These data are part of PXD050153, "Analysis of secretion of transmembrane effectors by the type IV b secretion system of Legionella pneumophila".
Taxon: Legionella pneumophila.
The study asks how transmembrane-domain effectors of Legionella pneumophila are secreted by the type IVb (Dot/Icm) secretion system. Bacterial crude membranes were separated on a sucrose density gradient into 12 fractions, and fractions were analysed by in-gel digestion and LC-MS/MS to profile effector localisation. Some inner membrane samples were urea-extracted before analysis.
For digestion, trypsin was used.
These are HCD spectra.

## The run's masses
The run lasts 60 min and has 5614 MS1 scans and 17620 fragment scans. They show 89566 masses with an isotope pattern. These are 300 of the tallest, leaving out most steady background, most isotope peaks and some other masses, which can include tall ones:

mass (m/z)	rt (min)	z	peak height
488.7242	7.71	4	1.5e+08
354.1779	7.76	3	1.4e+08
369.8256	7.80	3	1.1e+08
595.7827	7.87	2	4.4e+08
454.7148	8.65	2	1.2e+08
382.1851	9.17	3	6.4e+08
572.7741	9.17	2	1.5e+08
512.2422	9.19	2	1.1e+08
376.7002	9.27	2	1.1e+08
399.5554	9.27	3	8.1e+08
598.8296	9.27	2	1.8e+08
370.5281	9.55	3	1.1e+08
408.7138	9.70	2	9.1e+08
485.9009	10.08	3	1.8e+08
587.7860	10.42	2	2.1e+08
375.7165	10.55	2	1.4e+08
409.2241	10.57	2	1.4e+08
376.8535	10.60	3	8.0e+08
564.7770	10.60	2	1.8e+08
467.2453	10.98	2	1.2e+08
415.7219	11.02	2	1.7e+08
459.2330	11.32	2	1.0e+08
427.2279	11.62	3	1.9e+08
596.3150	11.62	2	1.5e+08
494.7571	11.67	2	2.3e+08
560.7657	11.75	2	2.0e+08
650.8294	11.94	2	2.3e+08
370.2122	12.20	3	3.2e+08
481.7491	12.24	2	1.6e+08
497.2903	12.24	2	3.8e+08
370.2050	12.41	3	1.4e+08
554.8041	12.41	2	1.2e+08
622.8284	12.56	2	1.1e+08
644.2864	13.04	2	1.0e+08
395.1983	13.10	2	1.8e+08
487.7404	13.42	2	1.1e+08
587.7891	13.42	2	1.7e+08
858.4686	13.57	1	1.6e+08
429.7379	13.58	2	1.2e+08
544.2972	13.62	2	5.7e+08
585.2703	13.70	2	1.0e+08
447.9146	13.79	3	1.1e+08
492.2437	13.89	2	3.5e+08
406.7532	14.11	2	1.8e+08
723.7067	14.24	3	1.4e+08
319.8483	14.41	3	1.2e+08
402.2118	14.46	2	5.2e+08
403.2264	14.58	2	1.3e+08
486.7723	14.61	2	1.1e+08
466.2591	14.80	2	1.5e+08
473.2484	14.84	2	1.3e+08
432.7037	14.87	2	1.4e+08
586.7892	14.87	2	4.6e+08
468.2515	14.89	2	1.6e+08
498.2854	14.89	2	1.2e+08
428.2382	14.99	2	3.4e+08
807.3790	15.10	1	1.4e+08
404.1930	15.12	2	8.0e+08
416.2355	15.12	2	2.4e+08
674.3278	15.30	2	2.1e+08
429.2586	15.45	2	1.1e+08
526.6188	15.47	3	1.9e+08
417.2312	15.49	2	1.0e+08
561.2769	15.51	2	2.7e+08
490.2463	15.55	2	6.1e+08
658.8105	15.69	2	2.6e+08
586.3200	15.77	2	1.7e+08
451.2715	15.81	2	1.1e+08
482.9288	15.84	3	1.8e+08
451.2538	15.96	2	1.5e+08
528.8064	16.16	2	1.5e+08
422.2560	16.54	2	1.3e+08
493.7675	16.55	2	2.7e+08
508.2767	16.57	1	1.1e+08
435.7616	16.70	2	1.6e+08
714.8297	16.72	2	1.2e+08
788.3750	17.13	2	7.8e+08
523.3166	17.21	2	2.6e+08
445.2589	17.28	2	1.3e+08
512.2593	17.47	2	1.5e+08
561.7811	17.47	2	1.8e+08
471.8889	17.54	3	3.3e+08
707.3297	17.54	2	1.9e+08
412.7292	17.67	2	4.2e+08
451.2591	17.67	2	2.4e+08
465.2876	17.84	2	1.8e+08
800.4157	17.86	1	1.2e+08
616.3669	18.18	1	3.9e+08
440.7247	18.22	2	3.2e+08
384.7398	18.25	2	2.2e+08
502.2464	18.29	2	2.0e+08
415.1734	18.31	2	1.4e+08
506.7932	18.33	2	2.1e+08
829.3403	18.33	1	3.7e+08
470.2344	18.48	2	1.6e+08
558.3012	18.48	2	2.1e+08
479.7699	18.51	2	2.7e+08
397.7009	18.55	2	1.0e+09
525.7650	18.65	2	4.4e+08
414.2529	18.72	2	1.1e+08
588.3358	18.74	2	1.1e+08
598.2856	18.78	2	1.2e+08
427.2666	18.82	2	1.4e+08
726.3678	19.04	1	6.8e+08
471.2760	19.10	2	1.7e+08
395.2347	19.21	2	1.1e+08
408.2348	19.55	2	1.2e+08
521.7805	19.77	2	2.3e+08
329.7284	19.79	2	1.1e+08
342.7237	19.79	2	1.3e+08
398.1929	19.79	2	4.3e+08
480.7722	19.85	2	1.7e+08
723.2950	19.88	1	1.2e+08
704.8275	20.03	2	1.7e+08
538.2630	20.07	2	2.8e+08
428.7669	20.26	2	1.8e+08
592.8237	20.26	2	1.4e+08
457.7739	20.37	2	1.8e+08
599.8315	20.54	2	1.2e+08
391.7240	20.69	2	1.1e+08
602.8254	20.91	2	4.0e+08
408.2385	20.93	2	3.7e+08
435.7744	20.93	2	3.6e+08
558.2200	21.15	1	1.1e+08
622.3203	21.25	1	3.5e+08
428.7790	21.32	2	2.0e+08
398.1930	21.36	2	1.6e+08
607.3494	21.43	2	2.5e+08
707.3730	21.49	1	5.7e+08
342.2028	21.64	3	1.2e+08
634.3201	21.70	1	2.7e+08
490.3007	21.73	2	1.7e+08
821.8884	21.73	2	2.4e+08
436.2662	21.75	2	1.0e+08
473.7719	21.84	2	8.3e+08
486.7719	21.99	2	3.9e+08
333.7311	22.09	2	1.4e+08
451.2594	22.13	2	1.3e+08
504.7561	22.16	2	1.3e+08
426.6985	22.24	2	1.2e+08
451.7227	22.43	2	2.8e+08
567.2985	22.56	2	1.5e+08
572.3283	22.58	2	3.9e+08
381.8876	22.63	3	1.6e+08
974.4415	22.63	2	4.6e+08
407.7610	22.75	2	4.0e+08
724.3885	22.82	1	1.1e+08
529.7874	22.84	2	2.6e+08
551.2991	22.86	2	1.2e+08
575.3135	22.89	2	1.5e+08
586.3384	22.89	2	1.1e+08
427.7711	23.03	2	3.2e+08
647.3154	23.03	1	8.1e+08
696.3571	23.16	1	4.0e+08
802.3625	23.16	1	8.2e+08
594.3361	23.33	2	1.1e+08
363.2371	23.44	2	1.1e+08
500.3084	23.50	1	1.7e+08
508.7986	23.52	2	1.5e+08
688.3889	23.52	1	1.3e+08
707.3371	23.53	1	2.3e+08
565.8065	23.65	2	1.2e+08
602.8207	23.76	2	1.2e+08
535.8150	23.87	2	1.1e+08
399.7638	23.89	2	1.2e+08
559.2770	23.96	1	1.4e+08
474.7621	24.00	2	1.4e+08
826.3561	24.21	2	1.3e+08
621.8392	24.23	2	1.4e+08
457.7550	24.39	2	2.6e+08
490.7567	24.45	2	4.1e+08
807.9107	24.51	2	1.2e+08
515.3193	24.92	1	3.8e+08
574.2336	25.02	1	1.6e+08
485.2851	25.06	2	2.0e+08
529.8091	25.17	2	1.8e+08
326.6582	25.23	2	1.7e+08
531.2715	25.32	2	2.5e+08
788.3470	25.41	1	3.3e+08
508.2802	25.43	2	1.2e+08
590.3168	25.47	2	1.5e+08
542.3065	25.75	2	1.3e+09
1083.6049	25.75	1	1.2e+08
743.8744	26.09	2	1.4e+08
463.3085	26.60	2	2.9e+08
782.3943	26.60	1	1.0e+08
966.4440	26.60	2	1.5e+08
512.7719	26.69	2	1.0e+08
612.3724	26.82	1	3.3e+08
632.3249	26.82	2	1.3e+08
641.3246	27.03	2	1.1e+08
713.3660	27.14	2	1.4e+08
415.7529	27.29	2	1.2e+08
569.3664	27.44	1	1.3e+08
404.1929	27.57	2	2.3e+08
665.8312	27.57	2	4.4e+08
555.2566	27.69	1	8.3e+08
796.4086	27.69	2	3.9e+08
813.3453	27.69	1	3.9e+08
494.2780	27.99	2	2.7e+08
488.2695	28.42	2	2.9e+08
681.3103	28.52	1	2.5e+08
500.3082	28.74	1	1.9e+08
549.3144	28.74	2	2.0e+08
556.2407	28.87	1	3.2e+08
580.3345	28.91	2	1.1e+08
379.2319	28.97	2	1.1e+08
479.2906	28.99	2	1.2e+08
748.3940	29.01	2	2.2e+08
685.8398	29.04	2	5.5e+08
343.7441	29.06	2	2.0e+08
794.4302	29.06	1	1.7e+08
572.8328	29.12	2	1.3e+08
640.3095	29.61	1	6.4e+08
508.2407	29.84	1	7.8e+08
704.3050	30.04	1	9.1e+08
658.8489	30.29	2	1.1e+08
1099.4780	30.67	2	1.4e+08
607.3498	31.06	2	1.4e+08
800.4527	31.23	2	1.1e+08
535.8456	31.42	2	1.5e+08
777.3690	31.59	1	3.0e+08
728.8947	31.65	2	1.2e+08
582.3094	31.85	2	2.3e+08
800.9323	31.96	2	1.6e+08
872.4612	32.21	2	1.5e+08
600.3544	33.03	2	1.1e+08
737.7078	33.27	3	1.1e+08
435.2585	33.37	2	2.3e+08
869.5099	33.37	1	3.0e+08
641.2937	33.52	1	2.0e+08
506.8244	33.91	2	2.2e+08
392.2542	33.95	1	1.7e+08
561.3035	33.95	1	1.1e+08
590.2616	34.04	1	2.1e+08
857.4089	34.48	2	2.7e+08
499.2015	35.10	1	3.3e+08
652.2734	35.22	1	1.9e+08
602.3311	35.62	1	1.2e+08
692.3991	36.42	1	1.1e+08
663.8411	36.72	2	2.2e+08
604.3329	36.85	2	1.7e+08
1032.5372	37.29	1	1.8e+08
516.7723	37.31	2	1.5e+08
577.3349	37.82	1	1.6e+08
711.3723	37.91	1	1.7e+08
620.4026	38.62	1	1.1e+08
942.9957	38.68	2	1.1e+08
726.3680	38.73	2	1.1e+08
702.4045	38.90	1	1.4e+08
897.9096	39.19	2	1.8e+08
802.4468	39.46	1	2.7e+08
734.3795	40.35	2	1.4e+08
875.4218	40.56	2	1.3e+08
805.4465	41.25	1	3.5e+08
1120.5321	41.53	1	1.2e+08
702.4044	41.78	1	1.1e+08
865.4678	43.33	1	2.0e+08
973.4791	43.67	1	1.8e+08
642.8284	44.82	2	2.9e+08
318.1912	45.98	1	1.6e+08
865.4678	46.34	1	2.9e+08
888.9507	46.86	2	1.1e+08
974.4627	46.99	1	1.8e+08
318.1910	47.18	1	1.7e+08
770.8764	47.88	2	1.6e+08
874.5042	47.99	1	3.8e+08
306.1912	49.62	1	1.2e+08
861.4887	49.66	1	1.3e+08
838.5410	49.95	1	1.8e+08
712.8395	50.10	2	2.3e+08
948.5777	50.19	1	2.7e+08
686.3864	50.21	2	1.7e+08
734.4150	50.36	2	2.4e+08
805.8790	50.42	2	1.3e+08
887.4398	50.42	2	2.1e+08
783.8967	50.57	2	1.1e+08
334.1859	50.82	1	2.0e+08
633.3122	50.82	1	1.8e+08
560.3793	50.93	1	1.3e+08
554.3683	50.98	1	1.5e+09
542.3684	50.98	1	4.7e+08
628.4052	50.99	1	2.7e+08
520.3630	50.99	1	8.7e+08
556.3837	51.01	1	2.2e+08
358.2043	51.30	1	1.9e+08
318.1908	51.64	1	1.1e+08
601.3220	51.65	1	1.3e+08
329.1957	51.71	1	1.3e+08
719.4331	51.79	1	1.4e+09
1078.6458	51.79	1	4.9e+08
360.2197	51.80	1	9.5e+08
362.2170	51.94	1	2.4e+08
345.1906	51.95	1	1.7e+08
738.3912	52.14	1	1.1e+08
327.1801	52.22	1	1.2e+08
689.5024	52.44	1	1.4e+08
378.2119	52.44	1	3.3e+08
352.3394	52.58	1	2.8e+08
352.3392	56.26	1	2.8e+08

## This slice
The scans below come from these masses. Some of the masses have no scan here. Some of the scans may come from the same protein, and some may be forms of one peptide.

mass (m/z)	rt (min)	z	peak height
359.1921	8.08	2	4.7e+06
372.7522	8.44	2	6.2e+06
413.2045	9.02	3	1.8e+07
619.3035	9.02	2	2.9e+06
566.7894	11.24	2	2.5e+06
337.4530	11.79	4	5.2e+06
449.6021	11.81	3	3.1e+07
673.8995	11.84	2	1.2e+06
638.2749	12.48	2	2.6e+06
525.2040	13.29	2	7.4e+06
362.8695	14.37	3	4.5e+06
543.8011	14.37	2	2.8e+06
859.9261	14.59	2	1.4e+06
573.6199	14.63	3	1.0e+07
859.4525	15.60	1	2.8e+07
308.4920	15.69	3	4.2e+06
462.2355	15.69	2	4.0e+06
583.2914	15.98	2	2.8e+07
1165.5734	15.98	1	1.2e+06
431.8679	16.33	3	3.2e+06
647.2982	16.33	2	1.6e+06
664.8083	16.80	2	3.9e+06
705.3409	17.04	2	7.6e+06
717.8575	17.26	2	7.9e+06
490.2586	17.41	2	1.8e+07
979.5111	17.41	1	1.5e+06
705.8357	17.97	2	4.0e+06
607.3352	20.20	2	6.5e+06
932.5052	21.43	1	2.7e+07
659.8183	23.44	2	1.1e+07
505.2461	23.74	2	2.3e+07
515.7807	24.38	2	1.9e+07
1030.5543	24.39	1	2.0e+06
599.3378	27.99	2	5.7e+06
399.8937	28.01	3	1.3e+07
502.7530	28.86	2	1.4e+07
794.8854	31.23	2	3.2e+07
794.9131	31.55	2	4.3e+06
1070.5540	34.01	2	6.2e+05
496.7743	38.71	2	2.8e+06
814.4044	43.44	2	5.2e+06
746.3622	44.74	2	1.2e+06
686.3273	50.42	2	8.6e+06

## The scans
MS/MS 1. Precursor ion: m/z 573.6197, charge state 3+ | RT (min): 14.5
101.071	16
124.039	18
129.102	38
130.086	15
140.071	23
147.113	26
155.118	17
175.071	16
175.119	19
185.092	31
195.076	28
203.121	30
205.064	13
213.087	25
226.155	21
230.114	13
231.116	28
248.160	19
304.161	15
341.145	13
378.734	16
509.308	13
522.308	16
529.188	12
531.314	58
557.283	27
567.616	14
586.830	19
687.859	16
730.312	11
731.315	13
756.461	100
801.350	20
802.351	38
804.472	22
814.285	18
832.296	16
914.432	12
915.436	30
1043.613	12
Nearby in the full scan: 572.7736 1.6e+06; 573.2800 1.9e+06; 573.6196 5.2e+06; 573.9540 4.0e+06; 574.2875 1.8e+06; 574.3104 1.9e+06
Peak assignments:
147.113 → y1 +K
248.160 → y2 +T
531.314 → y5 +PSV
756.461 → y7 +PK
378.734 → y7^2
1043.613 → y10 +SSL
522.308 → y10^2
586.830 → y11^2 +E
687.859 → y13^2 +SD
230.114 → b2 +QT
129.102 → y1-H2O
130.086 → y1-NH3
213.087 → b2-NH3
529.188 → b5-H2O
832.296 → b8-H2O
101.071 → a1
567.616 → p-H2O^3
175.071 → int SS
185.092 → int PS
226.155 → int PK
509.308 → int PKPSV
Ranking:
#1 QTDSDESSLPKPSVTK (confidence 99%)

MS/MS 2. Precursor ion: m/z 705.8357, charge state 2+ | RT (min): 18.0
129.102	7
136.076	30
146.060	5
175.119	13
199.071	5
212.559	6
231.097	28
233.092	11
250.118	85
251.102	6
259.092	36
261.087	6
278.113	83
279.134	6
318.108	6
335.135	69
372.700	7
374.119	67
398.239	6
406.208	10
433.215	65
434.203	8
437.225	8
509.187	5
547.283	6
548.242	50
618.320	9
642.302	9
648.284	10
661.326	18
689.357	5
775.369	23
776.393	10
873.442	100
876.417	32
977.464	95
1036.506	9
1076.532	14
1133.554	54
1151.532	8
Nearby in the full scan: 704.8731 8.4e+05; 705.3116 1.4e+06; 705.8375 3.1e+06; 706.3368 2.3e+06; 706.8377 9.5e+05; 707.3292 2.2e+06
Peak assignments:
175.119 → y1 +R
433.215 → y4 +GSN
548.242 → y5 +N[Deamidated]
661.326 → y6 +L
775.369 → y7 +N
876.417 → y8 +T
977.464 → y9 +T
1076.532 → y10 +V
1133.554 → y11 +G
278.113 → b2 +NY
335.135 → b3 +G
434.203 → b4 +V
261.087 → b2-NH3
318.108 → b3-NH3
250.118 → a2
406.208 → a4
136.076 → immonium Y
Ranking:
#1 NYGVTTNLN[Deamidated]GSNR (confidence 99%)

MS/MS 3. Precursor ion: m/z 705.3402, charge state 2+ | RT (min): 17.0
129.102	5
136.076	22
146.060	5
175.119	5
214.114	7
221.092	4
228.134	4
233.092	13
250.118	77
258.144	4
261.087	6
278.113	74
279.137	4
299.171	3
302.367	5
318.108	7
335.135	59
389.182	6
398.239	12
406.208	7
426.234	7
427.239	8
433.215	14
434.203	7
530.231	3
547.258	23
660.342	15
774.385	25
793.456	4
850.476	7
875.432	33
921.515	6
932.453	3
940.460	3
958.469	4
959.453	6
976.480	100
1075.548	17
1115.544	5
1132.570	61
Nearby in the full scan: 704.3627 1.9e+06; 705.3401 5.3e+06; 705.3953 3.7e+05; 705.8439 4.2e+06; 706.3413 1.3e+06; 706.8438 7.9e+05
Compared with scan 2, the neutral mass is about 0.99 Da lighter. Recurring here: scan 2's b2, b3, b4, y1 and y4. Shifted by that mass: scan 2's y5 to 547.258, y6 to 660.342, y7 to 774.385, y8 to 875.432, y9 to 976.480.
Peak assignments:
175.119 → y1 +R
433.215 → y4 +GSN
547.258 → y5 +N
660.342 → y6 +L
774.385 → y7 +N
875.432 → y8 +T
976.480 → y9 +T
1075.548 → y10 +V
1132.570 → y11 +G
278.113 → b2 +NY
335.135 → b3 +G
434.203 → b4 +V
530.231 → y5-NH3
958.469 → y9-H2O
1115.544 → y11-NH3
261.087 → b2-NH3
318.108 → b3-NH3
959.453 → b9-H2O
250.118 → a2
406.208 → a4
221.092 → int YG
228.134 → int NL
258.144 → int GVT
136.076 → immonium Y
Ranking:
#1 NYGVTTNLNGSNR (confidence 99%)
Likely co-fragmented peptide: GDQGEAGPQGLPGPK, 2+, precursor 704.35. Ions: y4 398.239, y8 793.456, y9 850.476, y10 921.515

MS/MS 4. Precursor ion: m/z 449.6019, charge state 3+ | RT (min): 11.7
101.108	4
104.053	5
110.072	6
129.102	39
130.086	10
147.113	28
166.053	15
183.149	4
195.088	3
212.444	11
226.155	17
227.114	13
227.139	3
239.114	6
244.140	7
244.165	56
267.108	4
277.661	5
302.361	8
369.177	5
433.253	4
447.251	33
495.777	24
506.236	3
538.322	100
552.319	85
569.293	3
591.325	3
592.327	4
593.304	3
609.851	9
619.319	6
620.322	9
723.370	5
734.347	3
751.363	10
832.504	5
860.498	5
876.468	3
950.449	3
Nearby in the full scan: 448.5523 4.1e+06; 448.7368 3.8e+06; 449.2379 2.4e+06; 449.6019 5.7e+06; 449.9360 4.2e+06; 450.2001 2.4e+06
Peak assignments:
147.113 → y1 +K
244.165 → y2 +P
244.140 → b2 +SR
277.661 → b5^2 +PGR
447.251 → b8^2 +PIE
495.777 → b9^2 +P
552.319 → b10^2 +I
129.102 → y1-H2O
130.086 → y1-NH3
226.155 → y2-H2O
227.139 → y2-NH3
227.114 → b2-NH3
876.468 → b8-NH3
592.327 → b11-NH3^2
101.108 → immonium K
Ranking:
#1 SRPGRPIEPIPK (confidence 99%)

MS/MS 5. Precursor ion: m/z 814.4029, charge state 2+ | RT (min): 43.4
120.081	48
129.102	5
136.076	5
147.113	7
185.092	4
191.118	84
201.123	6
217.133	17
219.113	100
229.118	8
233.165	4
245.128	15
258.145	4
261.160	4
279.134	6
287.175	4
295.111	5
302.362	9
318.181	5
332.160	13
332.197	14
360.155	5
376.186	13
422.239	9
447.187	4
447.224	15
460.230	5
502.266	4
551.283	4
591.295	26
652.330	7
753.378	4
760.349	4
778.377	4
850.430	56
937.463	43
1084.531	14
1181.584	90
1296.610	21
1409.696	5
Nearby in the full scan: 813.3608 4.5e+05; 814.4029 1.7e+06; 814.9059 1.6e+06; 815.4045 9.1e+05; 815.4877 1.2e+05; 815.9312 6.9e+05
Peak assignments:
147.113 → y1 +K
422.239 → y3 +FQ
551.283 → y4 +E
652.330 → y5 +T
753.378 → y6 +T
850.430 → y7 +P
937.463 → y8 +S
1084.531 → y9 +F
1181.584 → y10 +P
591.295 → y10^2
1296.610 → y11 +D
1409.696 → y12 +L
219.113 → b2 +AF
332.197 → b3 +L
447.224 → b4 +D
778.377 → b7 +PFS
129.102 → y1-H2O
258.145 → y2-NH3
460.230 → y8-H2O^2
191.118 → a2
185.092 → int SP
201.123 → int LD-CO
217.133 → int PF-CO
229.118 → int LD
233.165 → int FL-CO
245.128 → int PF
261.160 → int FL
332.160 → int PFS
360.155 → int DPF
376.186 → int FLD
447.187 → int DPFS
120.081 → immonium F
Ranking:
#1 AFLDPFSPTTEFQK (confidence 99%)

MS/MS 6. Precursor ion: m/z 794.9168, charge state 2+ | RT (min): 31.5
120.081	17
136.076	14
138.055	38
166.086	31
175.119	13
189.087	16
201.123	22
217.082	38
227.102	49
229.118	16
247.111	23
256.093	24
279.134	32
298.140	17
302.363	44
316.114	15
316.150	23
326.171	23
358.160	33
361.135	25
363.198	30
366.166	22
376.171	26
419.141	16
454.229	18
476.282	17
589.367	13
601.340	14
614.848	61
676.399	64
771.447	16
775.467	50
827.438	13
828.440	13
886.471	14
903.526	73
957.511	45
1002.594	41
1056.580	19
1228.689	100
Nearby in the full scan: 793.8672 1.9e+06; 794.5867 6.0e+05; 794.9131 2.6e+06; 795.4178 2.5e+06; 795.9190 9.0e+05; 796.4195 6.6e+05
Peak assignments:
175.119 → y1 +R
363.198 → y3 +TS
476.282 → y4 +I
589.367 → y5 +L
676.399 → y6 +S
775.467 → y7 +V
903.526 → y8 +Q
1002.594 → y9 +V
1228.689 → y11 +PE
614.848 → y11^2
217.082 → b2 +DT
361.135 → b4 +GS
256.093 → b3-H2O
189.087 → a2
201.123 → int SL
227.102 → int PE
229.118 → int EV
326.171 → int PEV
454.229 → int PEVQ
Ranking:
#1 DTGSPEVQVSLITSR (confidence 99%)

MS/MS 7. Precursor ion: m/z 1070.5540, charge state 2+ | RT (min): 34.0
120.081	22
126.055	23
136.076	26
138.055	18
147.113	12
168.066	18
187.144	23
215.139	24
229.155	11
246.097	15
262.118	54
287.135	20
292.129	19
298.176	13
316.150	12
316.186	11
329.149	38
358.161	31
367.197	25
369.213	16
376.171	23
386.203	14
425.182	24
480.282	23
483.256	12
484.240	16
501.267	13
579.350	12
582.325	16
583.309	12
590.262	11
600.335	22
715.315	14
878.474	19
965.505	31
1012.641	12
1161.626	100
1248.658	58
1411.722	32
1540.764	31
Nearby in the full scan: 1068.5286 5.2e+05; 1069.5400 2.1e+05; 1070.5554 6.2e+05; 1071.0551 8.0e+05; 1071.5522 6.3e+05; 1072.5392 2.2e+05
Peak assignments:
147.113 → y1 +K
367.197 → y3 +GY
480.282 → y4 +L
579.350 → y5 +V
878.474 → y10
965.505 → y11 +S
483.256 → y11^2
1161.626 → y13 +PV
1248.658 → y14 +S
1411.722 → y15 +Y
1540.764 → y16 +E
215.139 → b2 +TI
316.186 → b3 +T
501.267 → b5 +AN
600.335 → b6 +V
298.176 → b3-H2O
369.213 → b4-H2O
484.240 → b5-NH3
582.325 → b6-H2O
583.309 → b6-NH3
187.144 → a2
287.135 → int TAN
386.203 → int TANV
136.076 → immonium Y
Ranking:
#1 TITANVEYSPVSGGGGAVLGYK (confidence 99%)

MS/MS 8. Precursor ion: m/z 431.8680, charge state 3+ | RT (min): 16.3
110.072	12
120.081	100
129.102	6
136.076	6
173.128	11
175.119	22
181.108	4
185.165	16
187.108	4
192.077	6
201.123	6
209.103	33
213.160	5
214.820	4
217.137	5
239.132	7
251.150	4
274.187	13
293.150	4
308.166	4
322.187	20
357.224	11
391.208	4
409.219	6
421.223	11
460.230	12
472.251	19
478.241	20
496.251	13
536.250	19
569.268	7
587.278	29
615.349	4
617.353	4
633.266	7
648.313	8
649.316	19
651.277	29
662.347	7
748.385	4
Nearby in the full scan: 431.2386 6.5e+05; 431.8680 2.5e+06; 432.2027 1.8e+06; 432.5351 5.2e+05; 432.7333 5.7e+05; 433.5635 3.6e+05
Peak assignments:
175.119 → y1 +R
274.187 → y2 +V
421.223 → y3 +M[Oxidation]
536.250 → y4 +D
651.277 → y5 +D
209.103 → b2 +AH
322.187 → b3 +L
409.219 → b4 +S
496.251 → b5 +S
357.224 → y3-CH4SO
472.251 → y4-CH4SO
587.278 → y5-CH4SO
633.266 → y5-H2O
391.208 → b4-H2O
478.241 → b5-H2O
181.108 → a2
173.128 → int LS-CO
201.123 → int LS
251.150 → int HL
110.072 → immonium H
120.081 → immonium F
Ranking:
#1 AHLSSFDDM[Oxidation]VR (confidence 99%)

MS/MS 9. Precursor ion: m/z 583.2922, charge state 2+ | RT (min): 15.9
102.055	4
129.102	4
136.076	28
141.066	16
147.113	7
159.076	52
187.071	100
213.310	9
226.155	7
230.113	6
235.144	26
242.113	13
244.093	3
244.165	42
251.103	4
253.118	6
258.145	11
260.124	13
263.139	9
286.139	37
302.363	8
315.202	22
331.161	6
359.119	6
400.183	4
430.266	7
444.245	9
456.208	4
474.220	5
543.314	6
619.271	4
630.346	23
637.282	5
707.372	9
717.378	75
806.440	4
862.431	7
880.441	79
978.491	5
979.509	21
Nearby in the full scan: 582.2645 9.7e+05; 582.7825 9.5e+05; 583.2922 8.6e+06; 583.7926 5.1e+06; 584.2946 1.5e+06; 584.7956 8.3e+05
Peak assignments:
147.113 → y1 +K
244.165 → y2 +P
315.202 → y3 +A
444.245 → y4 +E
543.314 → y5 +V
630.346 → y6 +S
717.378 → y7 +S
880.441 → y8 +Y
979.509 → y9 +V
187.071 → b2 +GE
286.139 → b3 +V
129.102 → y1-H2O
226.155 → y2-H2O
862.431 → y8-H2O
159.076 → a2
258.145 → a3
235.144 → int VY-CO
251.103 → int YS
263.139 → int VY
102.055 → immonium E
136.076 → immonium Y
Ranking:
#1 GEVYSSVEAPK (confidence 99%)

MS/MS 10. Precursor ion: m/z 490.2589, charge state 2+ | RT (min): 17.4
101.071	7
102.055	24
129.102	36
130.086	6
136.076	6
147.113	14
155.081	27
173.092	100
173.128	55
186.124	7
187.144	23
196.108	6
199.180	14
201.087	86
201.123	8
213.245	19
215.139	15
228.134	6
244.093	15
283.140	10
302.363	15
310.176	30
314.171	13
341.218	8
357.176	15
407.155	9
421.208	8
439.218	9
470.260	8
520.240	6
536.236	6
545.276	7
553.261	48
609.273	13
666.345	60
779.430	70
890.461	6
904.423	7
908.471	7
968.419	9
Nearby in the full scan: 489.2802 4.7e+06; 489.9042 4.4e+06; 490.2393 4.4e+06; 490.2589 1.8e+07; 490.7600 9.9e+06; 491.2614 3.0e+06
Peak assignments:
147.113 → y1 +K
310.176 → y2 +Y
439.218 → y3 +E
553.261 → y4 +N
666.345 → y5 +I
779.430 → y6 +I
908.471 → y7 +E
201.087 → b2 +AE
314.171 → b3 +I
129.102 → y1-H2O
130.086 → y1-NH3
421.208 → y3-H2O
536.236 → y4-NH3
890.461 → y7-H2O
173.092 → a2
228.134 → int IN
244.093 → int NE
341.218 → int IIN
357.176 → int INE
407.155 → int NEY
470.260 → int EIIN
520.240 → int INEY
102.055 → immonium E
136.076 → immonium Y
Ranking:
#1 AEIINEYK (confidence 99%)

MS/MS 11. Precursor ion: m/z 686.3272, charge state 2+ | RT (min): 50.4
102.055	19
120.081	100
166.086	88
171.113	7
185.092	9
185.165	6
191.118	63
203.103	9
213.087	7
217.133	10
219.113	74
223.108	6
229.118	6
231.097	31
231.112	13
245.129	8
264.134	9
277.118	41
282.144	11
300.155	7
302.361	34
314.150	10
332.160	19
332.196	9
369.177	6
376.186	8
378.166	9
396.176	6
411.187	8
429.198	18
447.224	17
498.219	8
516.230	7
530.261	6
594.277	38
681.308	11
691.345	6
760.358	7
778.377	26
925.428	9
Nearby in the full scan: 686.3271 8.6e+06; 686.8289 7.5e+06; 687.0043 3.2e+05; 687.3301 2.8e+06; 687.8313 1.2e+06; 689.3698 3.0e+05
Against scan 5, the neutral mass is about 256.15 Da lighter. The peaks in common include scan 5's b2, b3, b4 and b7. Shifted by that mass: scan 5's y3 to 166.086 (y1 here), y5 to 396.176 (y3 here), y7 to 594.277 (y5 here), y8 to 681.308 (y6 here), y10 to 925.428 (y8 here).
Peak assignments:
166.086 → y1 +F
396.176 → y3 +TE
594.277 → y5 +PT
681.308 → y6 +S
925.428 → y8 +PF
219.113 → b2 +AF
332.196 → b3 +L
447.224 → b4 +D
691.345 → b6 +PF
778.377 → b7 +S
277.118 → y2-H2O
378.166 → y3-H2O
191.118 → a2
185.092 → int SP
203.103 → int TT
213.087 → int DP
217.133 → int PF-CO
229.118 → int LD
231.097 → int TE
245.129 → int PF
282.144 → int PTT-H2O
300.155 → int PTT
314.150 → int PFS-H2O
332.160 → int PFS
376.186 → int FLD
429.198 → int PTTE
530.261 → int PFSPT
102.055 → immonium E
120.081 → immonium F
Ranking:
#1 AFLDPFSPTTEF (confidence 99%)

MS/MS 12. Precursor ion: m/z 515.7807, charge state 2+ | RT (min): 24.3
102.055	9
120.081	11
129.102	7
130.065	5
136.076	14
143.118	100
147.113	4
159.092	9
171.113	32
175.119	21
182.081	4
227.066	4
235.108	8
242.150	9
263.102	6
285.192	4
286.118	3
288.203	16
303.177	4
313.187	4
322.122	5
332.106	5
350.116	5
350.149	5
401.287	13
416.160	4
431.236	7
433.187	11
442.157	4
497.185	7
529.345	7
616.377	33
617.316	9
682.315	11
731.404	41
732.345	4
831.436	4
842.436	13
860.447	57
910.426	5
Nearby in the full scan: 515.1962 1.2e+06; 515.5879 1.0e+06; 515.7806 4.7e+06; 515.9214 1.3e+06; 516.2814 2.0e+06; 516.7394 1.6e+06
Peak assignments:
175.119 → y1 +R
288.203 → y2 +L
401.287 → y3 +L
529.345 → y4 +Q
616.377 → y5 +S
731.404 → y6 +D
860.447 → y7 +E
171.113 → b2 +GL
842.436 → y7-H2O
143.118 → a2
242.150 → int QL
332.106 → int EDS
102.055 → immonium E
Ranking:
#1 GLEDSQLLR (confidence 99%)

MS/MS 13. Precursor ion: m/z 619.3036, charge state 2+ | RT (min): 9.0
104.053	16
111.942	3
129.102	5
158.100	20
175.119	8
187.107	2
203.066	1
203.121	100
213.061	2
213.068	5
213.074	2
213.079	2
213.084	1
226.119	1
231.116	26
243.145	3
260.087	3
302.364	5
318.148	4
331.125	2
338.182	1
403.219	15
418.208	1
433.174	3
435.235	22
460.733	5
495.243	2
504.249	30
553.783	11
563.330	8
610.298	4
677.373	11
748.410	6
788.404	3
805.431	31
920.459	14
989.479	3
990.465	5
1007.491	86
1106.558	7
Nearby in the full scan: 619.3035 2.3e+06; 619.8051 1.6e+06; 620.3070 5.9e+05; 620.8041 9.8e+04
Peak assignments:
175.119 → y1 +R
338.182 → y2 +Y
435.235 → y3 +P
563.330 → y4 +K
677.373 → y5 +N
748.410 → y6 +A
805.431 → y7 +G
403.219 → y7^2
920.459 → y8 +D
460.733 → y8^2
1007.491 → y9 +S
504.249 → y9^2
1106.558 → y10 +V
553.783 → y10^2
231.116 → b2 +MV
318.148 → b3 +S
433.174 → b4 +D
418.208 → y3-NH3
788.404 → y7-NH3
989.479 → y9-H2O
990.465 → y9-NH3
495.243 → y9-H2O^2
203.121 → a2
610.298 → p-H2O^2
187.107 → int VS
203.066 → int SD
243.145 → int NK
260.087 → int SDG
331.125 → int SDGA
104.053 → immonium M
Ranking:
#1 MVSDGANKPYR (confidence 99%)

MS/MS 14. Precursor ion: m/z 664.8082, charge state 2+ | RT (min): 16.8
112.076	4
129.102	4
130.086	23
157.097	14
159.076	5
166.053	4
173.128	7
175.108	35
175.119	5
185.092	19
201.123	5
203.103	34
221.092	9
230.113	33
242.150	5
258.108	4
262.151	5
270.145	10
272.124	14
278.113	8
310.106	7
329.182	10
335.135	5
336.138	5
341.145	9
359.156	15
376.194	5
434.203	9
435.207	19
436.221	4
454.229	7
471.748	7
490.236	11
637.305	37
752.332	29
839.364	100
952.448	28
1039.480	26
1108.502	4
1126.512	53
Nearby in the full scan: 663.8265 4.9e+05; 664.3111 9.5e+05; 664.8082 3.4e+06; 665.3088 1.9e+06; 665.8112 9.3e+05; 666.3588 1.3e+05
Peak assignments:
175.119 → y1 +R
262.151 → y2 +S
376.194 → y3 +N
490.236 → y4 +N
637.305 → y5 +F
752.332 → y6 +D
952.448 → y8 +LS
1039.480 → y9 +S
1126.512 → y10 +S
203.103 → b2 +TT
1108.502 → y10-H2O
185.092 → b2-H2O
272.124 → b3-H2O
359.156 → b4-H2O
175.108 → a2
173.128 → int SL-CO
201.123 → int SL
Ranking:
#1 TTSSLSDFNNSR (confidence 99%)

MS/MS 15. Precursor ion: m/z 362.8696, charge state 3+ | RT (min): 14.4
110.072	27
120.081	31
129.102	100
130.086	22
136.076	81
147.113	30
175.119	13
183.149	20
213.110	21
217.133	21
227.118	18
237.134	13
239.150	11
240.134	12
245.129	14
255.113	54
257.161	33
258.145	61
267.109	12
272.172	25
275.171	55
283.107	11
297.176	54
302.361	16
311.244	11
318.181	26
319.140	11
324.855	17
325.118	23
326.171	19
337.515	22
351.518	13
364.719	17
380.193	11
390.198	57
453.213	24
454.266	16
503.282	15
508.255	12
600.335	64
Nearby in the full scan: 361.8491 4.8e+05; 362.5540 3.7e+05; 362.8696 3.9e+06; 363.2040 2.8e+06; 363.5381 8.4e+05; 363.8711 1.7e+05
Peak assignments:
147.113 → y1 +K
275.171 → y2 +Q
390.198 → y3 +D
503.282 → y4 +I
600.335 → y5 +P
364.719 → y6^2 +K
324.855 → y8^3 +PF
129.102 → y1-H2O
130.086 → y1-NH3
257.161 → y2-H2O
258.145 → y2-NH3
326.171 → int PID
454.266 → int KPID
120.081 → immonium F
Ranking:
#1 NPFKPIDQK (confidence 99%)

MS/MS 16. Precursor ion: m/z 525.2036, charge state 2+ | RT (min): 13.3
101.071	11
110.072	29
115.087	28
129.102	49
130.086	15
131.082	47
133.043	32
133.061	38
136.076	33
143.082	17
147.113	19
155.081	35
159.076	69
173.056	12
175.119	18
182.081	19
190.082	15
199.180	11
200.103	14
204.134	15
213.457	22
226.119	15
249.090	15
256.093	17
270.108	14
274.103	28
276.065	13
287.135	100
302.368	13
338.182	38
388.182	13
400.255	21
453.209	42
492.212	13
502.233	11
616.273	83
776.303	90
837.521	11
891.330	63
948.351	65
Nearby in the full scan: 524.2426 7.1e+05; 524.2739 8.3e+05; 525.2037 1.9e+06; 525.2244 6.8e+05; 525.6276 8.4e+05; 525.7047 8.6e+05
Peak assignments:
182.081 → y1 +Y
338.182 → y2 +R
453.209 → y3 +D
616.273 → y4 +Y
776.303 → y5 +C[Carbamidomethyl]
891.330 → y6 +D
948.351 → y7 +G
159.076 → b2 +TG
274.103 → b3 +D
256.093 → b3-H2O
131.082 → a2
173.056 → int GD
276.065 → int DC[Carbamidomethyl]
133.043 → immonium C(cam)
136.076 → immonium Y
Ranking:
#1 TGDC[Carbamidomethyl]YDRY (confidence 99%)

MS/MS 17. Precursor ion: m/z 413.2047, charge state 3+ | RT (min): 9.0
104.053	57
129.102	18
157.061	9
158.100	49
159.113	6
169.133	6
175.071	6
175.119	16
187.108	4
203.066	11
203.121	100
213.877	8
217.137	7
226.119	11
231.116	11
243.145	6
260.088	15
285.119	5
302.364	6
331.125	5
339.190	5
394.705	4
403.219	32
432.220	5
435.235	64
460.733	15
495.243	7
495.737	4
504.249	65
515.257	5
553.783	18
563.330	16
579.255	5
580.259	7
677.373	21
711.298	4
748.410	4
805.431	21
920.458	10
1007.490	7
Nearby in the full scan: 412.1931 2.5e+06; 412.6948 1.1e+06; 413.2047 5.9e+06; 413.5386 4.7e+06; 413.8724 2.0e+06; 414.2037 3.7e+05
The same neutral mass as scan 13, at another charge and at about the same time. The peaks in common include that scan's y6, y7, y7^2, y8, y8^2, y9, y9^2 and y10^2.
Peak assignments:
175.119 → y1 +R
435.235 → y3 +PY
563.330 → y4 +K
677.373 → y5 +N
339.190 → y5^2
748.410 → y6 +A
805.431 → y7 +G
403.219 → y7^2
920.458 → y8 +D
460.733 → y8^2
1007.490 → y9 +S
504.249 → y9^2
553.783 → y10^2 +V
231.116 → b2 +MV
394.705 → y7-NH3^2
495.243 → y9-H2O^2
495.737 → y9-NH3^2
203.121 → a2
159.113 → int VS-CO
175.071 → int SD-CO
187.108 → int VS
203.066 → int SD
243.145 → int NK
260.088 → int SDG
331.125 → int SDGA
104.053 → immonium M
Ranking:
#1 MVSDGANKPYR (confidence 99%)

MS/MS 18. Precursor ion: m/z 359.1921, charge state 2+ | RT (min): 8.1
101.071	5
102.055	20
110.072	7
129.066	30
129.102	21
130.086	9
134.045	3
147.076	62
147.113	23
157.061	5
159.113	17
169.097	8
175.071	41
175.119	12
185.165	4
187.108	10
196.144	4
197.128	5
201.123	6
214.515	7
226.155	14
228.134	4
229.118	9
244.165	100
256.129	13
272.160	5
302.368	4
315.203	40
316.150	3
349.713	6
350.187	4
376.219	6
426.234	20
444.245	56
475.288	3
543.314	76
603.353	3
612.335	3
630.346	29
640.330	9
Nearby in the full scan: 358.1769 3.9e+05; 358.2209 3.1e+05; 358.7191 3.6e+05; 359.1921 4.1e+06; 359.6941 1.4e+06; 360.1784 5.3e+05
Relative to scan 9, the neutral mass is about 448.20 Da lighter. Shared peaks include that scan's y1, y2, y3, y4, y5 and y6.
Peak assignments:
147.113 → y1 +K
244.165 → y2 +P
315.203 → y3 +A
444.245 → y4 +E
543.314 → y5 +V
272.160 → y5^2
630.346 → y6 +S
175.071 → b2 +SS
129.102 → y1-H2O
130.086 → y1-NH3
226.155 → y2-H2O
426.234 → y4-H2O
612.335 → y6-H2O
157.061 → b2-H2O
256.129 → b3-H2O
147.076 → a2
350.187 → p-H2O^2
159.113 → int SV-CO
169.097 → int AP
187.108 → int SV
201.123 → int VE-CO
229.118 → int VE
316.150 → int SVE
102.055 → immonium E
Ranking:
#1 SSVEAPK (confidence 99%)

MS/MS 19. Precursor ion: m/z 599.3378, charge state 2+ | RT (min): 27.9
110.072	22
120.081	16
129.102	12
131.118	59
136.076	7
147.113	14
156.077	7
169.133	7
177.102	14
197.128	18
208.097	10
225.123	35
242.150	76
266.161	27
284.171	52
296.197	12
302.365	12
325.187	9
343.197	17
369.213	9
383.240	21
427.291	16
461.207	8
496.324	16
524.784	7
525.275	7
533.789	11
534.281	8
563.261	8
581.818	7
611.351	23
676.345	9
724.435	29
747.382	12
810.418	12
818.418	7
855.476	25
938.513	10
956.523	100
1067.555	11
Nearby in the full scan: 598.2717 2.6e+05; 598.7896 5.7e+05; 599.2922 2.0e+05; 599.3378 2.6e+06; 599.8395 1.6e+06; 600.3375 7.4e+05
Peak assignments:
147.113 → y1 +K
284.171 → y2 +H
383.240 → y3 +V
496.324 → y4 +I
611.351 → y5 +D
724.435 → y6 +L
855.476 → y7 +M
956.523 → y8 +T
242.150 → b2 +LQ
343.197 → b3 +T
129.102 → y1-H2O
266.161 → y2-H2O
938.513 → y8-H2O
1067.555 → y9-NH3
533.789 → y9-H2O^2
534.281 → y9-NH3^2
225.123 → b2-NH3
325.187 → b3-H2O
461.207 → int TMLD
110.072 → immonium H
Ranking:
#1 LQTMLDIVHK (confidence 99%)

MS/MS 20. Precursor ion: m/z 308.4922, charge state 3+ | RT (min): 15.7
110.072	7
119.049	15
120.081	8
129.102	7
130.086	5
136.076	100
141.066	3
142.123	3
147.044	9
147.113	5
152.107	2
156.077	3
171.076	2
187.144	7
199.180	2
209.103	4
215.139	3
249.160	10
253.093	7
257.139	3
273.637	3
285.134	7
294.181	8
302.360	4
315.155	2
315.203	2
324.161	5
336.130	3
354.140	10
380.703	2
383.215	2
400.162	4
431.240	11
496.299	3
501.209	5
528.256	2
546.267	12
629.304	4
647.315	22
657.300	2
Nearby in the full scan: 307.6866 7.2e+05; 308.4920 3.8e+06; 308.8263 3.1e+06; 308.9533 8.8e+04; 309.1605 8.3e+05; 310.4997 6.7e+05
Peak assignments:
147.113 → y1 +K
294.181 → y2 +F
431.240 → y3 +H
546.267 → y4 +D
273.637 → y4^2
647.315 → y5 +T
324.161 → y5^2
380.703 → y6^2 +L
129.102 → y1-H2O
130.086 → y1-NH3
528.256 → y4-H2O
629.304 → y5-H2O
315.155 → y5-H2O^2
249.160 → a2
187.144 → int LT-CO
215.139 → int LT
253.093 → int DH
257.139 → int HF-CO
285.134 → int HF
336.130 → int TDH-H2O
354.140 → int TDH
400.162 → int DHF
501.209 → int TDHF
110.072 → immonium H
120.081 → immonium F
136.076 → immonium Y
Ranking:
#1 YLTDHFK (confidence 99%)

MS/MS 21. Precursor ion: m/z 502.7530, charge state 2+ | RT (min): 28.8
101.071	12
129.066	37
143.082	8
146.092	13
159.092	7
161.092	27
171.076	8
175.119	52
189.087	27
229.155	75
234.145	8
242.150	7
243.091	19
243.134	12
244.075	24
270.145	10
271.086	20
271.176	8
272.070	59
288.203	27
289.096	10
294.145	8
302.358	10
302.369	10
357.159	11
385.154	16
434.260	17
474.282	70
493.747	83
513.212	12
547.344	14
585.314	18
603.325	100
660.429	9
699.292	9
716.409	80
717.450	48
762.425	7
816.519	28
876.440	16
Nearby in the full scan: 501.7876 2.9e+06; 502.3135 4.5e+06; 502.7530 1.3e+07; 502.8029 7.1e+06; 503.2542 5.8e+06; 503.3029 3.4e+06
Peak assignments:
175.119 → y1 +R
288.203 → y2 +L
474.282 → y3 +W
603.325 → y4 +E
716.409 → y5 +I
876.440 → y6 +C[Carbamidomethyl]
289.096 → b2 +QC[Carbamidomethyl]
271.176 → y2-NH3
585.314 → y4-H2O
271.086 → b2-H2O
272.070 → b2-NH3
385.154 → b3-NH3
513.212 → b4-H2O
699.292 → b5-H2O
101.071 → a1
493.747 → p-H2O^2
243.134 → int IE
159.092 → immonium W
Ranking:
#1 QC[Carbamidomethyl]IEWLR (confidence 99%)

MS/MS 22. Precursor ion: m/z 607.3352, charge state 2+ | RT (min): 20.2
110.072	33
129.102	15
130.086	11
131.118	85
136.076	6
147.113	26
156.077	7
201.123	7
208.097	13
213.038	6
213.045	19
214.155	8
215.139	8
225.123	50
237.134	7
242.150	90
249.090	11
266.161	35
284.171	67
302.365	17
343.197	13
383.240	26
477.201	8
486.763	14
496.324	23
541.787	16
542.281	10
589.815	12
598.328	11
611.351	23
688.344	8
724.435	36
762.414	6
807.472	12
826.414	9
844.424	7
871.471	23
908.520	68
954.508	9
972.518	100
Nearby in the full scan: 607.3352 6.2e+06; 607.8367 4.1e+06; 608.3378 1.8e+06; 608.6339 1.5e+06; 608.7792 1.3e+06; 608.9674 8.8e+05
Relative to scan 19, this peptide measures about 15.99 Da heavier. The peaks in common include scan 19's b2, b3, y1, y2, y3, y4, y5 and y6. Moved by the same mass: that scan's y7 to 871.471, y8 to 972.518.
Peak assignments:
147.113 → y1 +K
284.171 → y2 +H
383.240 → y3 +V
496.324 → y4 +I
611.351 → y5 +D
724.435 → y6 +L
871.471 → y7 +M[Oxidation]
972.518 → y8 +T
486.763 → y8^2
242.150 → b2 +LQ
343.197 → b3 +T
129.102 → y1-H2O
130.086 → y1-NH3
266.161 → y2-H2O
807.472 → y7-CH4SO
908.520 → y8-CH4SO
954.508 → y8-H2O
541.787 → y9-H2O^2
542.281 → y9-NH3^2
225.123 → b2-NH3
214.155 → a2
598.328 → p-H2O^2
237.134 → int VH
249.090 → int TM[Oxidation]
477.201 → int TM[Oxidation]LD
110.072 → immonium H
Ranking:
#1 LQTM[Oxidation]LDIVHK (confidence 99%)

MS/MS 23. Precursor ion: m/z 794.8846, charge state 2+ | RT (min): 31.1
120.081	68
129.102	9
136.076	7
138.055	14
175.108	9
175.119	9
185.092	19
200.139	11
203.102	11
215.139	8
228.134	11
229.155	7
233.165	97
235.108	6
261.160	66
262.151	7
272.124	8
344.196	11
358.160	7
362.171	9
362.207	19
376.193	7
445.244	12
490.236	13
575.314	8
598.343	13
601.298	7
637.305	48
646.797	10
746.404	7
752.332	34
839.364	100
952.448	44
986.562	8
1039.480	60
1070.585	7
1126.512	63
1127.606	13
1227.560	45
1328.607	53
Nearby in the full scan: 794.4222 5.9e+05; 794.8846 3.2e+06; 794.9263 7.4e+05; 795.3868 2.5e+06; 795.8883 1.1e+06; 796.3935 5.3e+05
Compared with scan 14, this peptide measures about 260.15 Da heavier. The peaks in common include scan 14's y1, y2, y3, y4, y5, y6, y9 and y10.
Peak assignments:
175.119 → y1 +R
262.151 → y2 +S
376.193 → y3 +N
490.236 → y4 +N
637.305 → y5 +F
752.332 → y6 +D
839.364 → y7 +S
1039.480 → y9 +SL
1126.512 → y10 +S
1227.560 → y11 +T
1328.607 → y12 +T
261.160 → b2 +FL
362.207 → b3 +T
344.196 → b3-H2O
445.244 → b4-H2O
233.165 → a2
175.108 → int TT-CO
185.092 → int TT-H2O
203.102 → int TT
215.139 → int LT
120.081 → immonium F
Ranking:
#1 FLTTSSLSDFNNSR (confidence 99%)

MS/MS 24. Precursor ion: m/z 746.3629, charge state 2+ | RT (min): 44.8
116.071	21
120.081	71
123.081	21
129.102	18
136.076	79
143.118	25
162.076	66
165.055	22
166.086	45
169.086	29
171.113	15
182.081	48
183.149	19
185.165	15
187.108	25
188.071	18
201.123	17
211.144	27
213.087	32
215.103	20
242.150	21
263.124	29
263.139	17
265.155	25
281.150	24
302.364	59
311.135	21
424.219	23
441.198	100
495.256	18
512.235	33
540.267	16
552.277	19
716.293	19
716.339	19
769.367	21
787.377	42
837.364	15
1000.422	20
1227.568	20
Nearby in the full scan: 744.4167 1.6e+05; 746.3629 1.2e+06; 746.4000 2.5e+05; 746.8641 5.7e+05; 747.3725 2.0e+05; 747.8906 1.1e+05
Peak assignments: no assignments
Ranking: not identified

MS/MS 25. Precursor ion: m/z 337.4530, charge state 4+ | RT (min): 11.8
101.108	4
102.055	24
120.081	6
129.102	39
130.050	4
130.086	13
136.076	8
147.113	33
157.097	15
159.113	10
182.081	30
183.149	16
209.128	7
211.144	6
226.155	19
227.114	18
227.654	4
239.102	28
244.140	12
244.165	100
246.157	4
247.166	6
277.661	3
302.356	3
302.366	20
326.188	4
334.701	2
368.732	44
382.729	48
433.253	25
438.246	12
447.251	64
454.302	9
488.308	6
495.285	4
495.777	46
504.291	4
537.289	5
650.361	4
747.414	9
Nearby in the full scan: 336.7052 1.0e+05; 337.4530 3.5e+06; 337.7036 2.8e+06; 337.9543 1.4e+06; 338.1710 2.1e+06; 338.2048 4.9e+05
Same neutral mass as scan 4, at another charge and at about the same time. Recurring here: that scan's b2, b5^2, b8^2, b9^2, y1 and y2.
Peak assignments:
147.113 → y1 +K
244.165 → y2 +P
454.302 → y4 +PI
227.654 → y4^2
244.140 → b2 +SR
277.661 → b5^2 +PGR
326.188 → b6^2 +P
382.729 → b7^2 +I
447.251 → b8^2 +E
495.777 → b9^2 +P
129.102 → y1-H2O
130.086 → y1-NH3
226.155 → y2-H2O
227.114 → b2-NH3
537.289 → b5-NH3
438.246 → b8-H2O^2
183.149 → int PI-CO
211.144 → int PI
650.361 → int PGRPIE
101.108 → immonium K
102.055 → immonium E
Ranking:
#1 SRPGRPIEPIPK (confidence 99%)

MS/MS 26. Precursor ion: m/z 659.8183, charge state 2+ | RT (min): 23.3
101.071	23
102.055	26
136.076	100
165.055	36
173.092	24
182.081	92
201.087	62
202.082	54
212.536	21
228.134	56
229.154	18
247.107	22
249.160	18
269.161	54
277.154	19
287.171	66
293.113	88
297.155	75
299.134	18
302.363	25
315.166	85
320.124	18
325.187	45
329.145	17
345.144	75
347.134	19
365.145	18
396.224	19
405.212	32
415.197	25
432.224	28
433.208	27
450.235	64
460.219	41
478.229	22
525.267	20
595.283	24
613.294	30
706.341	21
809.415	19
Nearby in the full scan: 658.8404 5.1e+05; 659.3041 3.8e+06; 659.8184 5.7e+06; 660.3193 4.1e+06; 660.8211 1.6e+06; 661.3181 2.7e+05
Peak assignments:
182.081 → y1 +Y
706.341 → y6
228.134 → b2 +IN
315.166 → b3 +S
613.294 → b7
809.415 → b9 +PV
293.113 → y2-H2O
297.155 → b3-H2O
595.283 → b7-H2O
287.171 → a3
173.092 → int AE-CO
201.087 → int AE
202.082 → int NS
299.134 → int NSP
325.187 → int PVQ
329.145 → int QAE
396.224 → int PVQA
525.267 → int PVQAE
101.071 → immonium Q
102.055 → immonium E
136.076 → immonium Y
Ranking:
#1 INSPGGSPVQAEY (confidence 90%)

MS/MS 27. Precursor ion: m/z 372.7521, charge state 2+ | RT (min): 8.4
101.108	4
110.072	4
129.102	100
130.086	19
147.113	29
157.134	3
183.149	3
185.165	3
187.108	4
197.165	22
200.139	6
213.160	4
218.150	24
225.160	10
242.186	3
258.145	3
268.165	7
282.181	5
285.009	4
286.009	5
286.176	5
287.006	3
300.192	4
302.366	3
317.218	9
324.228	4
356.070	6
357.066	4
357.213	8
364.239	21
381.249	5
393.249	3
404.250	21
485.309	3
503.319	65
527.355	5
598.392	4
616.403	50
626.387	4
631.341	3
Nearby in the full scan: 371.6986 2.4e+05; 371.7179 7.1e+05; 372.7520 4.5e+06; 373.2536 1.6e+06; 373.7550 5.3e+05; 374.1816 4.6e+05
Peak assignments:
147.113 → y1 +K
218.150 → y2 +A
317.218 → y3 +V
404.250 → y4 +S
503.319 → y5 +V
616.403 → y6 +I
242.186 → b2 +KI
527.355 → b5 +VSV
598.392 → b6 +A
129.102 → y1-H2O
130.086 → y1-NH3
200.139 → y2-H2O
300.192 → y3-NH3
485.309 → y5-H2O
225.160 → b2-NH3
324.228 → b3-NH3
101.108 → a1
364.239 → p-NH3^2
185.165 → int IV-CO
187.108 → int VS
213.160 → int IV
258.145 → int SVA
268.165 → int VSV-H2O
286.176 → int VSV
357.213 → int VSVA
Ranking:
#1 KIVSVAK (confidence 99%)

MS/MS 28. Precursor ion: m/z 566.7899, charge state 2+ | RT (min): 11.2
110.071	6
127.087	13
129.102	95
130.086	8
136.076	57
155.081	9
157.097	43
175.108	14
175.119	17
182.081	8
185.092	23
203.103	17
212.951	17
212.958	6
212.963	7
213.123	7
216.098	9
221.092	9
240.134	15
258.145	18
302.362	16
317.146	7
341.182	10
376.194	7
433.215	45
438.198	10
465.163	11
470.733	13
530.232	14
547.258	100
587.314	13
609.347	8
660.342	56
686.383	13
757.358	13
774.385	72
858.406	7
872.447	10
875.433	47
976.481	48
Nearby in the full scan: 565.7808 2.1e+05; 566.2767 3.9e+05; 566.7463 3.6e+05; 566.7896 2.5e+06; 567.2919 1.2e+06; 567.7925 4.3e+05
Against scan 3, this peptide measures about 277.10 Da lighter. Recurring here: scan 3's y1, y4, y5, y6, y7, y8 and y9. Moved by the same mass: that scan's b4 to 157.097 (b2 here).
Peak assignments:
175.119 → y1 +R
376.194 → y3 +SN
433.215 → y4 +G
547.258 → y5 +N
660.342 → y6 +L
774.385 → y7 +N
875.433 → y8 +T
976.481 → y9 +T
157.097 → b2 +GV
258.145 → b3 +T
530.232 → y5-NH3
757.358 → y7-NH3
858.406 → y8-NH3
240.134 → b3-H2O
341.182 → b4-H2O
129.102 → a2
175.108 → int TT-CO
185.092 → int TT-H2O
203.103 → int TT
216.098 → int TN
317.146 → int TTN
Ranking:
#1 GVTTNLNGSNR (confidence 99%)

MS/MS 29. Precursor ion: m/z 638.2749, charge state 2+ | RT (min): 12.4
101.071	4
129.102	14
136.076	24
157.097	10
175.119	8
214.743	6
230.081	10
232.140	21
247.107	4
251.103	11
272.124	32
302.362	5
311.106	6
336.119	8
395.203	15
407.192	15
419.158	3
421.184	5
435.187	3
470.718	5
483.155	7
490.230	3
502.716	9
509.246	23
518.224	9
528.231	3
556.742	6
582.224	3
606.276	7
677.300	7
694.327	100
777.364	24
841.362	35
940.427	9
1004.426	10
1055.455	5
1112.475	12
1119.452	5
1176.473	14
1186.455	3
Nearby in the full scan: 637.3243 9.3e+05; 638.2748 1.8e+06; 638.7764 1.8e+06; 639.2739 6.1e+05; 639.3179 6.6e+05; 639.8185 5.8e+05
Peak assignments:
175.119 → y1 +R
232.140 → y2 +G
395.203 → y3 +Y
509.246 → y4 +N
694.327 → y6 +GQ
841.362 → y7 +M[Oxidation]
421.184 → y7^2
1004.426 → y8 +Y
502.716 → y8^2
1119.452 → y9 +D
1176.473 → y10 +G
157.097 → b2 +VG
272.124 → b3 +D
435.187 → b4 +Y
582.224 → b5 +M[Oxidation]
677.300 → y6-NH3
777.364 → y7-CH4SO
940.427 → y8-CH4SO
470.718 → y8-CH4SO^2
1055.455 → y9-CH4SO
1112.475 → y10-CH4SO
518.224 → b5-CH4SO
129.102 → a2
407.192 → a4
606.276 → p-CH4SO^2
311.106 → int YM[Oxidation]
336.119 → int GDY
483.155 → int GDYM[Oxidation]
101.071 → immonium Q
136.076 → immonium Y
Ranking:
#1 VGDYM[Oxidation]GQNYGR (confidence 99%)

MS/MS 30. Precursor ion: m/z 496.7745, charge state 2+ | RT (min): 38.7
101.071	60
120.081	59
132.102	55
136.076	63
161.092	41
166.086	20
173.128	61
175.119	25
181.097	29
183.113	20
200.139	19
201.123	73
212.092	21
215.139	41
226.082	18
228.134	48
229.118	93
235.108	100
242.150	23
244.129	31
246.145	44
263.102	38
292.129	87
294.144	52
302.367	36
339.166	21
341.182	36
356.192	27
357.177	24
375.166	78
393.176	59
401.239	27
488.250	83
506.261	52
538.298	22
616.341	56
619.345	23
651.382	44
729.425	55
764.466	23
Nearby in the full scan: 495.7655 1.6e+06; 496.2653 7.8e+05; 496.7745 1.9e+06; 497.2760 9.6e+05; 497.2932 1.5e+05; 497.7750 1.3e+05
Peak assignments:
132.102 → y1 +L
246.145 → y2 +N
292.129 → b2 +YQ
393.176 → b3 +T
506.261 → b4 +L
619.345 → b5 +I
228.134 → y2-H2O
229.118 → y2-NH3
356.192 → y3-H2O
357.177 → y3-NH3
375.166 → b3-H2O
488.250 → b4-H2O
101.071 → immonium Q
136.076 → immonium Y
Ranking:
#1 YQTLIQNL (confidence 99%)

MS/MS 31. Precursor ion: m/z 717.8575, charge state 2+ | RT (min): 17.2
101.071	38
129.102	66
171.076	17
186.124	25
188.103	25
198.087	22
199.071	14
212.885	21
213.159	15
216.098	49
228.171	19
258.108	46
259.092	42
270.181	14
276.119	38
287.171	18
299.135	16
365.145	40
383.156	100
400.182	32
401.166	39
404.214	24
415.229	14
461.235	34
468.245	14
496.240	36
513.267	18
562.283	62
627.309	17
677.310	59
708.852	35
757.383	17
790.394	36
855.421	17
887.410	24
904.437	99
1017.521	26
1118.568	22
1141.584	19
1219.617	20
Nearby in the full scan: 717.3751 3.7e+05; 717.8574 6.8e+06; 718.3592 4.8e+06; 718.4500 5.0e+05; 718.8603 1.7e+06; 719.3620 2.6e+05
Peak assignments:
276.119 → y2 +QE
404.214 → y3 +K
461.235 → y4 +G
562.283 → y5 +T
677.310 → y6 +D
790.394 → y7 +L
904.437 → y8 +N
1017.521 → y9 +I
1118.568 → y10 +T
1219.617 → y11 +T
216.098 → b2 +QS
258.108 → y2-H2O
259.092 → y2-NH3
887.410 → y8-NH3
198.087 → b2-H2O
199.071 → b2-NH3
299.135 → b3-H2O
400.182 → b4-H2O
401.166 → b4-NH3
513.267 → b5-H2O
627.309 → b6-H2O
855.421 → b8-H2O
1141.584 → b11-H2O
101.071 → a1
188.103 → a2
708.852 → p-H2O^2
186.124 → int GK
287.171 → int TGK
415.229 → int TGKQ
Ranking:
#1 QSTTINLDTGKQE (confidence 99%)

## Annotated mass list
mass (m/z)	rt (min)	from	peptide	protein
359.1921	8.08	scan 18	SSVEAPK	nuoD
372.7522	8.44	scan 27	KIVSVAK	sppA
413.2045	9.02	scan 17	MVSDGANKPYR	nuoD
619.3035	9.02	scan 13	MVSDGANKPYR	nuoD
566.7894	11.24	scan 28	GVTTNLNGSNR	Membrane-associated HD superfamily hydrolase (A0AAN5PI07)
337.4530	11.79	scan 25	SRPGRPIEPIPK	Pilus assembly protein PilP (A0AAN5PFN0)
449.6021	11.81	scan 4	SRPGRPIEPIPK	Pilus assembly protein PilP (A0AAN5PFN0)
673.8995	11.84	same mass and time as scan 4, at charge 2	SRPGRPIEPIPK	Pilus assembly protein PilP (A0AAN5PFN0)
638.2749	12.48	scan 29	VGDYM[Oxidation]GQNYGR	Pilus assembly protein PilP (A0AAN5PFN0)
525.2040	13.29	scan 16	TGDC[Carbamidomethyl]YDRY	nuoD
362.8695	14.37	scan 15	NPFKPIDQK	Pilus assembly protein PilP (A0AAN5PFN0)
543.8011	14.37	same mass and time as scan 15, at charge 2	NPFKPIDQK	Pilus assembly protein PilP (A0AAN5PFN0)
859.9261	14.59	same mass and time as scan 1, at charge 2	QTDSDESSLPKPSVTK	Membrane-associated HD superfamily hydrolase (A0AAN5PI07)
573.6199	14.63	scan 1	QTDSDESSLPKPSVTK	Membrane-associated HD superfamily hydrolase (A0AAN5PI07)
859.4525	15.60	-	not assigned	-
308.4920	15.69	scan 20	YLTDHFK	rpsO
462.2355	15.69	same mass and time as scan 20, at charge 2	YLTDHFK	rpsO
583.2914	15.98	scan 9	GEVYSSVEAPK	nuoD
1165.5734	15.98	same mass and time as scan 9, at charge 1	GEVYSSVEAPK	nuoD
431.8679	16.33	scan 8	AHLSSFDDM[Oxidation]VR	nuoD
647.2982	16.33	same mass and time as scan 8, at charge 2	AHLSSFDDM[Oxidation]VR	nuoD
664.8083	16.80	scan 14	TTSSLSDFNNSR	Outer membrane beta-barrel protein (A0A2S6F1G0)
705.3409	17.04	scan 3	NYGVTTNLNGSNR	Membrane-associated HD superfamily hydrolase (A0AAN5PI07)
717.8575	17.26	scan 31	QSTTINLDTGKQE	Pilus assembly protein PilP (A0AAN5PFN0)
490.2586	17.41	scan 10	AEIINEYK	rpsO
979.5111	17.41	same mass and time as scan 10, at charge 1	AEIINEYK	rpsO
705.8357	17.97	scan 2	NYGVTTNLN[Deamidated]GSNR	Membrane-associated HD superfamily hydrolase (A0AAN5PI07)
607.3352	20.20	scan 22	LQTM[Oxidation]LDIVHK	sppA
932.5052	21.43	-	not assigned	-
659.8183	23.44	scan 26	INSPGGSPVQAEY	sppA
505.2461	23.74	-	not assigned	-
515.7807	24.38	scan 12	GLEDSQLLR	Membrane-associated HD superfamily hydrolase (A0AAN5PI07)
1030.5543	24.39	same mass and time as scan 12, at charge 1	GLEDSQLLR	Membrane-associated HD superfamily hydrolase (A0AAN5PI07)
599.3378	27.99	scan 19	LQTMLDIVHK	sppA
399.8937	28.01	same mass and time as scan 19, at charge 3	LQTMLDIVHK	sppA
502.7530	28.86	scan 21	QC[Carbamidomethyl]IEWLR	nuoD
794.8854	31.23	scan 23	FLTTSSLSDFNNSR	Outer membrane beta-barrel protein (A0A2S6F1G0)
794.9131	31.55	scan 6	DTGSPEVQVSLITSR	rpsO
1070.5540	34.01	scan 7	TITANVEYSPVSGGGGAVLGYK	Outer membrane beta-barrel protein (A0A2S6F1G0)
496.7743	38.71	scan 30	YQTLIQNL	rpsO
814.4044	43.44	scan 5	AFLDPFSPTTEFQK	sppA
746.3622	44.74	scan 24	not assigned	-
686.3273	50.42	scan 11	AFLDPFSPTTEF	sppA

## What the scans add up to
- Scans 1, 2, 3, 12 and 28: 4 peptides of Membrane-associated HD superfamily hydrolase (JBJ86_11815, A0AAN5PI07). These scans cover residues 83-95, 118-133 and 289-297 of its 507 residues.
- Scans 4, 15, 25, 29 and 31: 4 peptides of Pilus assembly protein PilP (JBJ86_05265, A0AAN5PFN0). These scans cover residues 60-71, 88-96, 149-159 and 183-195 of its 195 residues.
- Scans 5, 11, 19, 22, 26 and 27: 5 peptides of S49 family peptidase (sppA, A0A378K8U2). These scans cover residues 52-58, 109-121, 201-214 and 217-226 of its 318 residues.
- Scans 6, 10, 20 and 30: 4 peptides of Small ribosomal subunit protein uS15 (rpsO, Q5ZRV7). These scans cover residues 9-16, 21-35, 38-44 and 78-85 of its 91 residues.
- Scans 7, 14 and 23: 3 peptides of Outer membrane beta-barrel protein (C3928_04380, A0A2S6F1G0). These scans cover residues 53-74 and 214-227 of its 245 residues.
- Scans 8, 9, 13, 16, 17, 18 and 21: 6 peptides of NADH-quinone oxidoreductase subunit D (nuoD, Q5ZRU1). These scans cover residues 275-282, 298-304, 348-358, 365-375 and 384-394 of its 417 residues.